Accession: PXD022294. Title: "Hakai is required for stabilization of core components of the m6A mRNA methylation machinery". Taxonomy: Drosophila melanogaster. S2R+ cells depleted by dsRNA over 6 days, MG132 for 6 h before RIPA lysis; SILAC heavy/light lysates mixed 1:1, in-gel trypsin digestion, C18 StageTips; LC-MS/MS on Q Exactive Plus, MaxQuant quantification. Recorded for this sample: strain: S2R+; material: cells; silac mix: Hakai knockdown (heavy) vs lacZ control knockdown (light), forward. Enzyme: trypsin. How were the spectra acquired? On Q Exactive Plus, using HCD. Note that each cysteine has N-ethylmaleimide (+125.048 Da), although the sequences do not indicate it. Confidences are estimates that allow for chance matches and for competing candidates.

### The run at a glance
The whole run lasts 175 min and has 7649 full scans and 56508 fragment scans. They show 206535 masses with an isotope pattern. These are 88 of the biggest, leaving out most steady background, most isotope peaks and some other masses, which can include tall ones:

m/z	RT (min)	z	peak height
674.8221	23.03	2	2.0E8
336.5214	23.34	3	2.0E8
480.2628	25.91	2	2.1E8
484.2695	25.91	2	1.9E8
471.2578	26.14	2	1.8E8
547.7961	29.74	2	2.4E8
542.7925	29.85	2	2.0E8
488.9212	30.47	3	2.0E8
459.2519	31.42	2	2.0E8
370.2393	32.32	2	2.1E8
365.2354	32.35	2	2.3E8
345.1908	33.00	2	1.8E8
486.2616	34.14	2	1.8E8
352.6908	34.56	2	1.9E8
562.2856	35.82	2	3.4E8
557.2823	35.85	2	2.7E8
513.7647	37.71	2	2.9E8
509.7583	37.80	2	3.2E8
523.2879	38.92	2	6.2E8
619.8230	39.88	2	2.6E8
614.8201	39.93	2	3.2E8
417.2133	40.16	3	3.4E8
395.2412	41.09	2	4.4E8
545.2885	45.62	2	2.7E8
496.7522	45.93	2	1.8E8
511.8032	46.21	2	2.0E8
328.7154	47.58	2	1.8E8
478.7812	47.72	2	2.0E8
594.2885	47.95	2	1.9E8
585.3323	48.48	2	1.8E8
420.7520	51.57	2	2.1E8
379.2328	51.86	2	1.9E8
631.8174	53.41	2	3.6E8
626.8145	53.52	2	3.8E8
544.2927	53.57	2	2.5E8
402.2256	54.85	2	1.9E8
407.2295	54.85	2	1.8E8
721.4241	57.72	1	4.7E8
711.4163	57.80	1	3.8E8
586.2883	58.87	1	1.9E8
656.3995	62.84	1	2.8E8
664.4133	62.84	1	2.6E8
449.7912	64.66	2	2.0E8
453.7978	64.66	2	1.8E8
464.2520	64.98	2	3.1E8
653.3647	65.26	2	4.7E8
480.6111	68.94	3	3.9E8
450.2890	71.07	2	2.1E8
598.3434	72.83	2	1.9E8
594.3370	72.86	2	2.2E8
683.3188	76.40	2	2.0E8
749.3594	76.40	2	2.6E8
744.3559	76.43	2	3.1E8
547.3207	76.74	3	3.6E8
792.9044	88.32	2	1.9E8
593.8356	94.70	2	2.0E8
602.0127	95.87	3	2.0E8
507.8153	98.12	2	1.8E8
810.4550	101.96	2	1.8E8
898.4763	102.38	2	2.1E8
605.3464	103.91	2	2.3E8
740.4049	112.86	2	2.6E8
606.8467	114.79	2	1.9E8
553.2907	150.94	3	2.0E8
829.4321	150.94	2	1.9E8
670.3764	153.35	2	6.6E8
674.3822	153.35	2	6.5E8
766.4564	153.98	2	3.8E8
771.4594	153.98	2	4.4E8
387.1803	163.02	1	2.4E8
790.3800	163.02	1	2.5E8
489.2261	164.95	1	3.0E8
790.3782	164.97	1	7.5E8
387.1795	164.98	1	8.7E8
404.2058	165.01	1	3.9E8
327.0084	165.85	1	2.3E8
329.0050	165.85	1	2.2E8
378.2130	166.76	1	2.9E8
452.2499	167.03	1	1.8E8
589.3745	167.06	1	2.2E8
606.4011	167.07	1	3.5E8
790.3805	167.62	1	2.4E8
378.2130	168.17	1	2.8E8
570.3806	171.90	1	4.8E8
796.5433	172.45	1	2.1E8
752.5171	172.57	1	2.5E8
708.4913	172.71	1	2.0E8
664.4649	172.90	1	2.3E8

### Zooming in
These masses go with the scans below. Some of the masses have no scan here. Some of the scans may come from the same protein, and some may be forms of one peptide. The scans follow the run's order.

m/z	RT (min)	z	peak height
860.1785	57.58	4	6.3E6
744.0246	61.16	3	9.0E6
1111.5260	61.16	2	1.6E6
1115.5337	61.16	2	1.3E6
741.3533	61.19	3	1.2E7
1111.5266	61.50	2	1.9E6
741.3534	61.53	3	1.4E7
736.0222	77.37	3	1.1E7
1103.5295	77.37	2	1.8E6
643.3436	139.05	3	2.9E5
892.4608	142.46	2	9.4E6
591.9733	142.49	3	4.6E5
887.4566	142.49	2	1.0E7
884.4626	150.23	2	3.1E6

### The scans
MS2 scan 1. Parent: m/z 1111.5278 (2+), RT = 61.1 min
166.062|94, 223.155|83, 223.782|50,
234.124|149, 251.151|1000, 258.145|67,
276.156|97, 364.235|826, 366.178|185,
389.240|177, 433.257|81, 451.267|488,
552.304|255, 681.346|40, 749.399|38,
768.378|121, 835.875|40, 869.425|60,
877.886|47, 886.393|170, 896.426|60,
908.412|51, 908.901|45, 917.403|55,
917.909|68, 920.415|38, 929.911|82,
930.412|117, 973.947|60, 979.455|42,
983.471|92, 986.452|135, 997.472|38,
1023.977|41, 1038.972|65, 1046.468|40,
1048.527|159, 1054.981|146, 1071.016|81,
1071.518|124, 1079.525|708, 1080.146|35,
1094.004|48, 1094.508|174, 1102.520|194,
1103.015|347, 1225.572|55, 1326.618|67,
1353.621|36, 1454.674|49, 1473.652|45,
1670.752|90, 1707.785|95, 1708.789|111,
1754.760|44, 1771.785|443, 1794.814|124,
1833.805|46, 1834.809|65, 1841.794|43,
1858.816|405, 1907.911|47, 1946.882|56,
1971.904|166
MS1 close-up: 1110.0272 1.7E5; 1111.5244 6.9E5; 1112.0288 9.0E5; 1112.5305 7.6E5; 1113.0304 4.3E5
Rank 1: LHISPSNM[Oxidation]TNQNTSEYLEK, 99%
Peak annotations: 276.156: y2+ +EK, 389.240: y3+ +L, 552.304: y4+ +Y, 681.346: y5+ +E, 768.378: y6+ +S, 869.425: y7+ +T, 983.471: y8+ +N, 1225.572: y10+ +NQ, 1326.618: y11+ +T, 1473.652: y12+ +M[Oxidation], 1771.785: y15+ +PSN, 886.393: y15++, 1858.816: y16+ +S, 929.911: y16++, 1971.904: y17+ +I, 986.452: y17++, 1054.981: y18++ +H, 251.151: b2+ +LH, 364.235: b3+ +I, 451.267: b4+ +S, 749.399: b7+ +PSN, 896.426: b8+ +M[Oxidation], 997.472: b9+ +T, 1353.621: b12+ +NQN, 1454.674: b13+ +T, 1670.752: b15+ +SE, 835.875: b15++, 1833.805: b16+ +Y, 917.403: b16++, 1946.882: b17+ +L, 973.947: b17++, 258.145: y2-H2O+, 1707.785: y15-CH4SO+, 1754.760: y15-NH3+, 877.886: y15-NH3++, 1794.814: y16-CH4SO+, 1841.794: y16-NH3+, 1907.911: y17-CH4SO+, 1046.468: y18-NH3++, 433.257: b4-H2O+, 908.412: b16-H2O++, 908.901: b16-NH3++, 223.155: a2+, 1079.525: p-CH4SO++, 1102.520: p-H2O++, 1103.015: p-NH3++, 917.909: b16++ isotope, 930.412: y16++ isotope, 1708.789: y15-CH4SO+ isotope, 1834.809: b16+ isotope

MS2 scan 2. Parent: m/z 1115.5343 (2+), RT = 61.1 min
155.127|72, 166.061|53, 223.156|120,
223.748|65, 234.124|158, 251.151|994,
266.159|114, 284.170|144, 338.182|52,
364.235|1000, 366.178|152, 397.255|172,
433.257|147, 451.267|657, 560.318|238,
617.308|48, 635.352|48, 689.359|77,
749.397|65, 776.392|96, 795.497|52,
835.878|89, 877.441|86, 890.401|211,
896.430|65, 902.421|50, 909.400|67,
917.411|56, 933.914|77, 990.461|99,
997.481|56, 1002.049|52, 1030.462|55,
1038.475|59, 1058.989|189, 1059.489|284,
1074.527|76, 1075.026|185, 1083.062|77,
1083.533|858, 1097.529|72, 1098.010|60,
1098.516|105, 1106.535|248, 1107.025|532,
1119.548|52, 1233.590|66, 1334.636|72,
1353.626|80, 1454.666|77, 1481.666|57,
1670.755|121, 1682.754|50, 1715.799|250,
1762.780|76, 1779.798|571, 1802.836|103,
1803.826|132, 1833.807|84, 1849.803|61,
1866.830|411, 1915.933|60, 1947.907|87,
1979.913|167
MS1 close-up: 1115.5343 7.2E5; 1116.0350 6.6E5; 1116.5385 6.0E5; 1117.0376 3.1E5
Compared with scan 1, this peptide measures about 8.01 Da heavier. Recurring here: scan 1's b8+, b9+, b12+, b13+, b15+, b15++, b16+ and b16++. Moved by the same mass: scan 1's y2+ to 284.170, y3+ to 397.255, y4+ to 560.318, y5+ to 689.359, y6+ to 776.392.
Rank 1: LHISPSNM[Oxidation]TNQNTSEYLEK[Label:13C(6)15N(2)], 99%
Peak annotations: 155.127: y1+ +K[Label:13C(6)15N(2)], 284.170: y2+ +E, 397.255: y3+ +L, 560.318: y4+ +Y, 689.359: y5+ +E, 776.392: y6+ +S, 877.441: y7+ +T, 1119.548: y9+ +QN, 1233.590: y10+ +N, 1334.636: y11+ +T, 1481.666: y12+ +M[Oxidation], 1682.754: y14+ +SN, 1779.798: y15+ +P, 890.401: y15++, 1866.830: y16+ +S, 933.914: y16++, 1979.913: y17+ +I, 990.461: y17++, 1058.989: y18++ +H, 251.151: b2+ +LH, 364.235: b3+ +I, 451.267: b4+ +S, 635.352: b6+ +PS, 749.397: b7+ +N, 896.430: b8+ +M[Oxidation], 997.481: b9+ +T, 1353.626: b12+ +NQN, 1454.666: b13+ +T, 1670.755: b15+ +SE, 835.878: b15++, 1833.807: b16+ +Y, 917.411: b16++, 1038.475: b18++ +LE, 266.159: y2-H2O+, 1715.799: y15-CH4SO+, 1762.780: y15-NH3+, 1802.836: y16-CH4SO+, 1849.803: y16-NH3+, 433.257: b4-H2O+, 223.156: a2+, 1083.533: p-CH4SO++, 1106.535: p-H2O++, 1107.025: p-NH3++, 338.182: internal HIS, 1059.489: y18++ isotope, 1803.826: y16-CH4SO+ isotope

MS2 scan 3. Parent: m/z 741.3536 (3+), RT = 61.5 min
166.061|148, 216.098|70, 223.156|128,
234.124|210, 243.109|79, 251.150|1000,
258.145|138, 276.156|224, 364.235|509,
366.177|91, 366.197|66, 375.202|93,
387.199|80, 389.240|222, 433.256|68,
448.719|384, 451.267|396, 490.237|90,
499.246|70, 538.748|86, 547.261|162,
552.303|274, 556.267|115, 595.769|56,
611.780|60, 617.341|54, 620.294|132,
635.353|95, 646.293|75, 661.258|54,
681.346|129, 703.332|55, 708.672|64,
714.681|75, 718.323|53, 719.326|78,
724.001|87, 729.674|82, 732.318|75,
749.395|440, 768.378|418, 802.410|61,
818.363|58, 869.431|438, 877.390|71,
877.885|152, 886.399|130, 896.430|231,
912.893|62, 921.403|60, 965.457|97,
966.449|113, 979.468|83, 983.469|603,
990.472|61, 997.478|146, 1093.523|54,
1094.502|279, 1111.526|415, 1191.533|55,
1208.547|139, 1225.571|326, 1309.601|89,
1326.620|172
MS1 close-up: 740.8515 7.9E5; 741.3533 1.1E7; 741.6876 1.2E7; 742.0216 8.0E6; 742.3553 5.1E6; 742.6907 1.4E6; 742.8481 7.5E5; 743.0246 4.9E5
The same neutral mass as scan 1, at another charge and at about the same time. Shared peaks include that scan's y4+, y5+, y6+, y7+, y8+, y10+, y11+ and y15++.
Rank 1: LHISPSNM[Oxidation]TNQNTSEYLEK, 99%
Peak annotations: 276.156: y2+ +EK, 389.240: y3+ +L, 552.303: y4+ +Y, 681.346: y5+ +E, 768.378: y6+ +S, 869.431: y7+ +T, 983.469: y8+ +N, 1225.571: y10+ +NQ, 1326.620: y11+ +T, 886.399: y15++, 251.150: b2+ +LH, 364.235: b3+ +I, 451.267: b4+ +S, 635.353: b6+ +PS, 749.395: b7+ +N, 375.202: b7++, 896.430: b8+ +M[Oxidation], 448.719: b8++, 997.478: b9+ +T, 499.246: b9++, 1111.526: b10+ +N, 556.267: b10++, 620.294: b11++ +Q, 258.145: y2-H2O+, 965.457: y8-H2O+, 966.449: y8-NH3+, 1208.547: y10-NH3+, 1309.601: y11-NH3+, 877.390: y15-H2O++, 877.885: y15-NH3++, 921.403: y16-NH3++, 433.256: b4-H2O+, 617.341: b6-H2O+, 366.197: b7-H2O++, 979.468: b9-H2O+, 490.237: b9-H2O++, 1094.502: b10-NH3+, 547.261: b10-H2O++, 611.780: b11-NH3++, 719.326: b13-NH3++, 223.156: a2+, 216.098: internal TN, 243.109: internal NQ, 661.258: internal PSNM[Oxidation]TN

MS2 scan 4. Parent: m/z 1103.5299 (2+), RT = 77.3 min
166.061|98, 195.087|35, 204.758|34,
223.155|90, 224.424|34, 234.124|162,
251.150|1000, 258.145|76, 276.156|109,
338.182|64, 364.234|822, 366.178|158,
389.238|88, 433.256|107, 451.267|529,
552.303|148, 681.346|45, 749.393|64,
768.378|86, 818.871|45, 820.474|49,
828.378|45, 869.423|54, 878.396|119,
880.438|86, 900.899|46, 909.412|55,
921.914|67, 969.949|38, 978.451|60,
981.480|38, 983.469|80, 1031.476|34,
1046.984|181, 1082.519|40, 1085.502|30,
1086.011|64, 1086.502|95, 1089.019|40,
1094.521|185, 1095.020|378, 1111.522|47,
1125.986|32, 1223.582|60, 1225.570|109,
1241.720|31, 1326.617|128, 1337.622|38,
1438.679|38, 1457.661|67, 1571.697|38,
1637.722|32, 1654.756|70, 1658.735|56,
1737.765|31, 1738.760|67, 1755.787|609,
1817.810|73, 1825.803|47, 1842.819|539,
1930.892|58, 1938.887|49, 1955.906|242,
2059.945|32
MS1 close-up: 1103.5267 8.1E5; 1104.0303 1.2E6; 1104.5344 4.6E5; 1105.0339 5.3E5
Compared with scan 3, this peptide measures about 15.99 Da lighter. Shared peaks include that scan's y3+, y4+, y5+, y6+, y7+, y8+, y10+ and y11+. Moved by the same mass, divided by the ion's charge: scan 3's b8+ to 880.438, b9+ to 981.480, y15++ to 878.396.
Rank 1: LHISPSNMTNQNTSEYLEK, 99%
Peak annotations: 276.156: y2+ +EK, 389.238: y3+ +L, 552.303: y4+ +Y, 681.346: y5+ +E, 768.378: y6+ +S, 869.423: y7+ +T, 983.469: y8+ +N, 1111.522: y9+ +Q, 1225.570: y10+ +N, 1326.617: y11+ +T, 1457.661: y12+ +M, 1571.697: y13+ +N, 1658.735: y14+ +S, 1755.787: y15+ +P, 878.396: y15++, 1842.819: y16+ +S, 921.914: y16++, 1955.906: y17+ +I, 978.451: y17++, 1046.984: y18++ +H, 251.150: b2+ +LH, 364.234: b3+ +I, 451.267: b4+ +S, 749.393: b7+ +PSN, 880.438: b8+ +M, 981.480: b9+ +T, 1223.582: b11+ +NQ, 1337.622: b12+ +N, 1438.679: b13+ +T, 1654.756: b15+ +SE, 1817.810: b16+ +Y, 909.412: b16++, 1930.892: b17+ +L, 2059.945: b18+ +E, 258.145: y2-H2O+, 1737.765: y15-H2O+, 1738.760: y15-NH3+, 1825.803: y16-NH3+, 1938.887: y17-NH3+, 969.949: y17-NH3++, 433.256: b4-H2O+, 1637.722: b15-NH3+, 818.871: b15-H2O++, 900.899: b16-NH3++, 223.155: a2+, 1094.521: p-H2O++, 1095.020: p-NH3++, 338.182: internal HIS

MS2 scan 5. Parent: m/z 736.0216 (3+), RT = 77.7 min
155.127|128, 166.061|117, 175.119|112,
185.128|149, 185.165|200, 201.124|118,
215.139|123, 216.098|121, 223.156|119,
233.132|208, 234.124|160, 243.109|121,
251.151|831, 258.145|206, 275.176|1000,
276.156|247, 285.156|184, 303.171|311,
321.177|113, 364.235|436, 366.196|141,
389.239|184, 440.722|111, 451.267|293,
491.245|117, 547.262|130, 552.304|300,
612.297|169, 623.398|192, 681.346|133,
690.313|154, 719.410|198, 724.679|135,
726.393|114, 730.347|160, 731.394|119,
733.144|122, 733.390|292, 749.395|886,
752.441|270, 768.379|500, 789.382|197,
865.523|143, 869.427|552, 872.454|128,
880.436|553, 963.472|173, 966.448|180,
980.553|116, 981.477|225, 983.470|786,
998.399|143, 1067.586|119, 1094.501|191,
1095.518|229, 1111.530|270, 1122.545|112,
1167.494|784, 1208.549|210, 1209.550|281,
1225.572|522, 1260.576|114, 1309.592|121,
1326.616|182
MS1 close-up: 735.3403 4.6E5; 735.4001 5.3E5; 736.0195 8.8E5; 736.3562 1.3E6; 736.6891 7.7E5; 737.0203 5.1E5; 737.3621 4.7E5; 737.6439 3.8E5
Same neutral mass as scan 4, in a different charge state and at about the same time. Recurring here: scan 4's y4+, y5+, y6+, y7+, y8+, y9+, y10+ and y11+.
Rank 1: LHISPSNMTNQNTSEYLEK, 99%
Peak annotations: 276.156: y2+ +EK, 389.239: y3+ +L, 552.304: y4+ +Y, 681.346: y5+ +E, 768.379: y6+ +S, 869.427: y7+ +T, 983.470: y8+ +N, 1111.530: y9+ +Q, 1225.572: y10+ +N, 1326.616: y11+ +T, 251.151: b2+ +LH, 364.235: b3+ +I, 451.267: b4+ +S, 749.395: b7+ +PSN, 880.436: b8+ +M, 440.722: b8++, 981.477: b9+ +T, 491.245: b9++, 1095.518: b10+ +N, 612.297: b11++ +Q, 258.145: y2-H2O+, 966.448: y8-NH3+, 1094.501: y9-NH3+, 547.262: y9-H2O++, 1208.549: y10-NH3+, 1309.592: y11-NH3+, 366.196: b7-H2O++, 963.472: b9-H2O+, 223.156: a2+, 730.347: p-NH3+++, 201.124: internal IS, 216.098: internal TN, 243.109: internal NQ, 1209.550: y10-NH3+ isotope

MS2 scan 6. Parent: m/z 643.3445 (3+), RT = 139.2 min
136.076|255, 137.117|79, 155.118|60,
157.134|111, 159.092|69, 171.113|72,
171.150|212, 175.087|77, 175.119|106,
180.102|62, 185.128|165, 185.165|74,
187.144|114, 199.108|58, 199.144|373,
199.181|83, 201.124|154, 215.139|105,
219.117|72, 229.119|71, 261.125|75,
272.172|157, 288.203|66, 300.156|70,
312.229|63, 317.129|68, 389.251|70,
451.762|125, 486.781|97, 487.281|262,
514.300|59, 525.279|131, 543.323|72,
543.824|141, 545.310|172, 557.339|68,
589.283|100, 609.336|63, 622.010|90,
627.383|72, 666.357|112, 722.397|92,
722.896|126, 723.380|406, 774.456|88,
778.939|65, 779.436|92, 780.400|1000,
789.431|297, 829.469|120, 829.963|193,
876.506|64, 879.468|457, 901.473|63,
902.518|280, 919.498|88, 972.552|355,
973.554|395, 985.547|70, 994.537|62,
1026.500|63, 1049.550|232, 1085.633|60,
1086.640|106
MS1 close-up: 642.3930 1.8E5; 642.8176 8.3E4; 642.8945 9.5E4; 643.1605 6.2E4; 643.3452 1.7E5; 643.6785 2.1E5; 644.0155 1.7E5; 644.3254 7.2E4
Rank 1: [Delta:H(2)C(2)]-KYNLPFLM[Oxidation]VGGGGYTIR, 80%
Peak annotations: 175.119: y1+ +R, 288.203: y2+ +I, 389.251: y3+ +T, 609.336: y5+ +GY, 666.357: y6+ +G, 723.380: y7+ +G, 780.400: y8+ +G, 879.468: y9+ +V, 1026.500: y10+ +M[Oxidation], 155.118: b1+ +[Delta:H(2)C(2)]-K, 545.310: b4+ +YNL, 789.431: b6+ +PF, 902.518: b7+ +L, 451.762: b7++, 1049.550: b8+ +M[Oxidation], 525.279: b8++, 985.547: b8-CH4SO+, 622.010: p-CH4SO+++, 187.144: internal TI-CO, 215.139: internal TI, 261.125: internal LM[Oxidation], 136.076: immonium Y

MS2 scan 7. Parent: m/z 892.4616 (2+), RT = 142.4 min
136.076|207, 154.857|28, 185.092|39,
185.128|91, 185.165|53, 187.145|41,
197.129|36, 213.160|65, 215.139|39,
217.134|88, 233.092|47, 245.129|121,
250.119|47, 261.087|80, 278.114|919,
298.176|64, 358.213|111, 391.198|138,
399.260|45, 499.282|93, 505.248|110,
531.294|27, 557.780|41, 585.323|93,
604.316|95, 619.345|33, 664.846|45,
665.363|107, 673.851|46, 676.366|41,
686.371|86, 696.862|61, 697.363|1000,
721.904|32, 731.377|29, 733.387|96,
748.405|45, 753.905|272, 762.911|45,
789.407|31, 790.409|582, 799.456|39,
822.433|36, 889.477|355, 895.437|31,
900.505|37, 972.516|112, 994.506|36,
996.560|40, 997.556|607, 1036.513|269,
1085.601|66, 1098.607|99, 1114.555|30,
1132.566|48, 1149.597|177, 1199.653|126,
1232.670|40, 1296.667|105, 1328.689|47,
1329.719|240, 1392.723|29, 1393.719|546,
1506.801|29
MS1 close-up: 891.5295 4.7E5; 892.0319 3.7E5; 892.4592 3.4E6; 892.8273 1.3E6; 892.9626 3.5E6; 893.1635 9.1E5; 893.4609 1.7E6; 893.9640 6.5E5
Rank 1: YNLPFLM[Oxidation]VGGGGYTIR[Label:13C(6)15N(4)], 99%
Peak annotations: 185.128: y1+ +R[Label:13C(6)15N(4)], 399.260: y3+ +TI, 619.345: y5+ +GY, 676.366: y6+ +G, 733.387: y7+ +G, 790.409: y8+ +G, 889.477: y9+ +V, 1036.513: y10+ +M[Oxidation], 1149.597: y11+ +L, 1296.667: y12+ +F, 1393.719: y13+ +P, 697.363: y13++, 1506.801: y14+ +L, 753.905: y14++, 278.114: b2+ +YN, 391.198: b3+ +L, 748.405: b6+ +PFL, 895.437: b7+ +M[Oxidation], 994.506: b8+ +V, 972.516: y10-CH4SO+, 1085.601: y11-CH4SO+, 1132.566: y11-NH3+, 1232.670: y12-CH4SO+, 1329.719: y13-CH4SO+, 665.363: y13-CH4SO++, 721.904: y14-CH4SO++, 261.087: b2-NH3+, 731.377: b6-NH3+, 250.119: a2+, 187.145: internal TI-CO, 197.129: internal TI-H2O, 215.139: internal TI, 217.134: internal PF-CO, 245.129: internal PF, 358.213: internal LPF, 505.248: internal PFLM[Oxidation], 604.316: internal PFLM[Oxidation]V, 136.076: immonium Y

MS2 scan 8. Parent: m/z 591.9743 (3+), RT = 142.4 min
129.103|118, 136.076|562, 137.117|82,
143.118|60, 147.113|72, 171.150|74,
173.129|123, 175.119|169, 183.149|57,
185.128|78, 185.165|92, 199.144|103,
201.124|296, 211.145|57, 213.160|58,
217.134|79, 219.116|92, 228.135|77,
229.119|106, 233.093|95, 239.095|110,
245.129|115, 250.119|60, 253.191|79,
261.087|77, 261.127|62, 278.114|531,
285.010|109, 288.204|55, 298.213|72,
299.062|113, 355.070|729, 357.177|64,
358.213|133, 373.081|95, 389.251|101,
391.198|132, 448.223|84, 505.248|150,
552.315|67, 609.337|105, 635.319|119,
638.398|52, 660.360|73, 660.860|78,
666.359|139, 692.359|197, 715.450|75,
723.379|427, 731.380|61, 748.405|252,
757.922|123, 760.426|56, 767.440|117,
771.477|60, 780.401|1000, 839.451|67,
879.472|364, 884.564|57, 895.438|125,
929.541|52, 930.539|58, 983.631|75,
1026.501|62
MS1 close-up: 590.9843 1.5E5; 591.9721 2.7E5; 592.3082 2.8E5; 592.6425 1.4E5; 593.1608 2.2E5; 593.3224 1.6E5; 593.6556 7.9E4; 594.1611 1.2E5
Against scan 7, the neutral mass is about 10.01 Da lighter. Recurring here: that scan's b2+, b3+, b6+ and b7+. Shifted by that mass: that scan's y1+ to 175.119, y3+ to 389.251, y5+ to 609.337, y6+ to 666.359, y7+ to 723.379.
Rank 1: YNLPFLM[Oxidation]VGGGGYTIR, 99%
Peak annotations: 175.119: y1+ +R, 288.204: y2+ +I, 389.251: y3+ +T, 552.315: y4+ +Y, 609.337: y5+ +G, 666.359: y6+ +G, 723.379: y7+ +G, 780.401: y8+ +G, 879.472: y9+ +V, 1026.501: y10+ +M[Oxidation], 692.359: y13++ +PFL, 278.114: b2+ +YN, 391.198: b3+ +L, 635.319: b5+ +PF, 748.405: b6+ +L, 895.438: b7+ +M[Oxidation], 505.248: y10-NH3++, 660.360: y13-CH4SO++, 261.087: b2-NH3+, 731.380: b6-NH3+, 250.119: a2+, 183.149: internal LP-CO, 211.145: internal LP, 217.134: internal PF-CO, 228.135: internal NL, 245.129: internal PF, 261.127: internal LM[Oxidation], 358.213: internal LPF, 136.076: immonium Y, 660.860: y13-CH4SO++ isotope

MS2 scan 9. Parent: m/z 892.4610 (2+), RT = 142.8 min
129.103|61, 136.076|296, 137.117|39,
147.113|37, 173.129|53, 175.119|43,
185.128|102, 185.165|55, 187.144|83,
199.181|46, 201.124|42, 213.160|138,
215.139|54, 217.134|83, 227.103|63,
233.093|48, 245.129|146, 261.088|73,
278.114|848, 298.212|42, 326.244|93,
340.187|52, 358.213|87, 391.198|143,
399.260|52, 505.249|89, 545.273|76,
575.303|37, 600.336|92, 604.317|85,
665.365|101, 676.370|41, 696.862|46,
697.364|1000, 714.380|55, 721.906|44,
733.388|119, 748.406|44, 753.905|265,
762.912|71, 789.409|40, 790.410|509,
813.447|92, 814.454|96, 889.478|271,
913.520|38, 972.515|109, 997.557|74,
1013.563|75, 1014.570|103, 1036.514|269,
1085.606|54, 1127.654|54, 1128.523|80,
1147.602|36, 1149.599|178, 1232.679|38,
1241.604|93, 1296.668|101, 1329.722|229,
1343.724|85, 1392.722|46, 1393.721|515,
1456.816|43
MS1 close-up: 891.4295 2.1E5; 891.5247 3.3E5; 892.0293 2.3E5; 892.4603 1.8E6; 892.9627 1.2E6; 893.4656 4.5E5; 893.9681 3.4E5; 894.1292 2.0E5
The same precursor as scan 7 and at about the same time. Shared peaks include scan 7's y8+, y9+, y10+, y11+, y12+, y13+, y13++ and y14++.
Rank 1: YNLPFLM[Oxidation]VGGGGYTIR[Label:13C(6)15N(4)], 99%
Peak annotations: 185.128: y1+ +R[Label:13C(6)15N(4)], 298.212: y2+ +I, 399.260: y3+ +T, 676.370: y6+ +GGY, 733.388: y7+ +G, 790.410: y8+ +G, 889.478: y9+ +V, 1036.514: y10+ +M[Oxidation], 1149.599: y11+ +L, 575.303: y11++, 1296.668: y12+ +F, 1393.721: y13+ +P, 697.364: y13++, 753.905: y14++ +L, 278.114: b2+ +YN, 391.198: b3+ +L, 748.406: b6+ +PFL, 972.515: y10-CH4SO+, 1085.606: y11-CH4SO+, 1329.722: y13-CH4SO+, 665.365: y13-CH4SO++, 721.906: y14-CH4SO++, 261.088: b2-NH3+, 187.144: internal TI-CO, 215.139: internal TI, 217.134: internal PF-CO, 245.129: internal PF, 358.213: internal LPF, 505.249: internal PFLM[Oxidation], 604.317: internal PFLM[Oxidation]V, 136.076: immonium Y

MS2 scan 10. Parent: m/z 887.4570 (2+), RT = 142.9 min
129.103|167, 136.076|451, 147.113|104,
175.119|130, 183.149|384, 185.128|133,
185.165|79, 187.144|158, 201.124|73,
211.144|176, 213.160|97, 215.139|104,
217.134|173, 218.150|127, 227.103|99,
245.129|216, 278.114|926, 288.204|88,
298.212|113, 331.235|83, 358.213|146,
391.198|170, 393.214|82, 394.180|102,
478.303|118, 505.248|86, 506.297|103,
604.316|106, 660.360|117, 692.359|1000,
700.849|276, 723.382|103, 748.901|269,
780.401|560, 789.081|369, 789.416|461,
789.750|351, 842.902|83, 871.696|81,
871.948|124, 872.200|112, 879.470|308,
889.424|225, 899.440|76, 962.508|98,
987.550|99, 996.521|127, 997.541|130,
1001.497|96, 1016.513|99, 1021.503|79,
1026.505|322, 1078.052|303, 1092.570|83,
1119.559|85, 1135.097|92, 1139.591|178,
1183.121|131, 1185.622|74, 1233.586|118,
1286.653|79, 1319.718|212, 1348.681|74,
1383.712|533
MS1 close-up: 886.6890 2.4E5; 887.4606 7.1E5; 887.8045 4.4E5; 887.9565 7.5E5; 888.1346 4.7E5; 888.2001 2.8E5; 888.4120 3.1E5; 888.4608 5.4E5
Same neutral mass as scan 8, at another charge and at about the same time. The peaks in common include scan 8's b3+, y1+, y2+, y7+, y8+, y9+, y10+ and y13++.
Rank 1: YNLPFLM[Oxidation]VGGGGYTIR, 99%
Peak annotations: 175.119: y1+ +R, 288.204: y2+ +I, 723.382: y7+, 780.401: y8+ +G, 879.470: y9+ +V, 1026.505: y10+ +M[Oxidation], 1139.591: y11+ +L, 1286.653: y12+ +F, 1383.712: y13+ +P, 692.359: y13++, 748.901: y14++ +L, 278.114: b2+ +YN, 391.198: b3+ +L, 962.508: y10-CH4SO+, 505.248: y10-NH3++, 1319.718: y13-CH4SO+, 660.360: y13-CH4SO++, 183.149: internal LP-CO, 187.144: internal TI-CO, 211.144: internal LP, 215.139: internal TI, 217.134: internal PF-CO, 245.129: internal PF, 358.213: internal LPF, 604.316: internal PFLM[Oxidation]V, 136.076: immonium Y

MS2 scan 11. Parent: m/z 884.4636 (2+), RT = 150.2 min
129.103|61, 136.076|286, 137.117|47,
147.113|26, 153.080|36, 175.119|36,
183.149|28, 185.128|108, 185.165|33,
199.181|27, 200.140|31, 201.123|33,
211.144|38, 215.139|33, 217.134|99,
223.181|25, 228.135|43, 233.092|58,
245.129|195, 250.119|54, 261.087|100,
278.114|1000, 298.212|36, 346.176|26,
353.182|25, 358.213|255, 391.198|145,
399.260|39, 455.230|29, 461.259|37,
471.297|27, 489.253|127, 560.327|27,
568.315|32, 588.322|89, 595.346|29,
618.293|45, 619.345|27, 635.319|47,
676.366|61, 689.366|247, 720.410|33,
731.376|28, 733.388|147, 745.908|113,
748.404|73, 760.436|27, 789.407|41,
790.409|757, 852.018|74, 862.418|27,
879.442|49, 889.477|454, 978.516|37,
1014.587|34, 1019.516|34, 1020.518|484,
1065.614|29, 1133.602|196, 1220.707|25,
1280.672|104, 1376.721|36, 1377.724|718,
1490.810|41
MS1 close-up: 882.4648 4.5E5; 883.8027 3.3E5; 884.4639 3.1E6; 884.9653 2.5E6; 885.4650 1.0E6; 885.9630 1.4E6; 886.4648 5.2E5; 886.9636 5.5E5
Relative to scan 9, the neutral mass is about 15.99 Da lighter. Recurring here: scan 9's b6+, y1+, y2+, y3+, y6+, y7+, y8+ and y9+. Shifted by that mass, divided by the ion's charge: scan 9's y10+ to 1020.518, y11+ to 1133.602, y12+ to 1280.672, y13+ to 1377.724, y13++ to 689.366.
Rank 1: YNLPFLMVGGGGYTIR[Label:13C(6)15N(4)], 99%
Peak annotations: 185.128: y1+ +R[Label:13C(6)15N(4)], 298.212: y2+ +I, 399.260: y3+ +T, 619.345: y5+ +GY, 676.366: y6+ +G, 733.388: y7+ +G, 790.409: y8+ +G, 889.477: y9+ +V, 1020.518: y10+ +M, 1133.602: y11+ +L, 1280.672: y12+ +F, 1377.724: y13+ +P, 689.366: y13++, 1490.810: y14+ +L, 745.908: y14++, 278.114: b2+ +YN, 391.198: b3+ +L, 635.319: b5+ +PF, 748.404: b6+ +L, 879.442: b7+ +M, 978.516: b8+ +V, 261.087: b2-NH3+, 618.293: b5-NH3+, 731.376: b6-NH3+, 862.418: b7-NH3+, 250.119: a2+, 720.410: a6+, 183.149: internal LP-CO, 200.140: internal NL-CO, 211.144: internal LP, 215.139: internal TI, 217.134: internal PF-CO, 228.135: internal NL, 245.129: internal PF, 358.213: internal LPF, 471.297: internal LPFL, 489.253: internal PFLM, 588.322: internal PFLMV, 136.076: immonium Y

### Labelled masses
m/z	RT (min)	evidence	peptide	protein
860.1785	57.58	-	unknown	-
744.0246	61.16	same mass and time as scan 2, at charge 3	LHISPSNM[Oxidation]TNQNTSEYLEK[Label:13C(6)15N(2)]	HDAC1
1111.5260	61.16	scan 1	LHISPSNM[Oxidation]TNQNTSEYLEK	HDAC1
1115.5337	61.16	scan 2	LHISPSNM[Oxidation]TNQNTSEYLEK[Label:13C(6)15N(2)]	HDAC1
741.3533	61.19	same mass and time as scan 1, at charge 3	LHISPSNM[Oxidation]TNQNTSEYLEK	HDAC1
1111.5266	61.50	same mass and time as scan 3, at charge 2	LHISPSNM[Oxidation]TNQNTSEYLEK	HDAC1
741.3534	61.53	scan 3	LHISPSNM[Oxidation]TNQNTSEYLEK	HDAC1
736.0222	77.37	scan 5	LHISPSNMTNQNTSEYLEK	HDAC1
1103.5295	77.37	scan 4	LHISPSNMTNQNTSEYLEK	HDAC1
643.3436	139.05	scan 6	[Delta:H(2)C(2)]-KYNLPFLM[Oxidation]VGGGGYTIR (uncertain)	HDAC1, if the peptide is right
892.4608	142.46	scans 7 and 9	YNLPFLM[Oxidation]VGGGGYTIR[Label:13C(6)15N(4)]	HDAC1
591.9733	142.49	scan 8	YNLPFLM[Oxidation]VGGGGYTIR	HDAC1
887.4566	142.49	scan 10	YNLPFLM[Oxidation]VGGGGYTIR	HDAC1
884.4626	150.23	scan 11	YNLPFLMVGGGGYTIR[Label:13C(6)15N(4)]	HDAC1

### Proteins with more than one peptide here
- Scans 1, 2, 3, 4, 5, 7, 8, 9, 10 and 11: 2 peptides of Histone deacetylase HDAC1 (HDAC1, Q94517). These scans cover residues 289-304 and 341-359 of its 521 residues. Scan 6 may belong here too.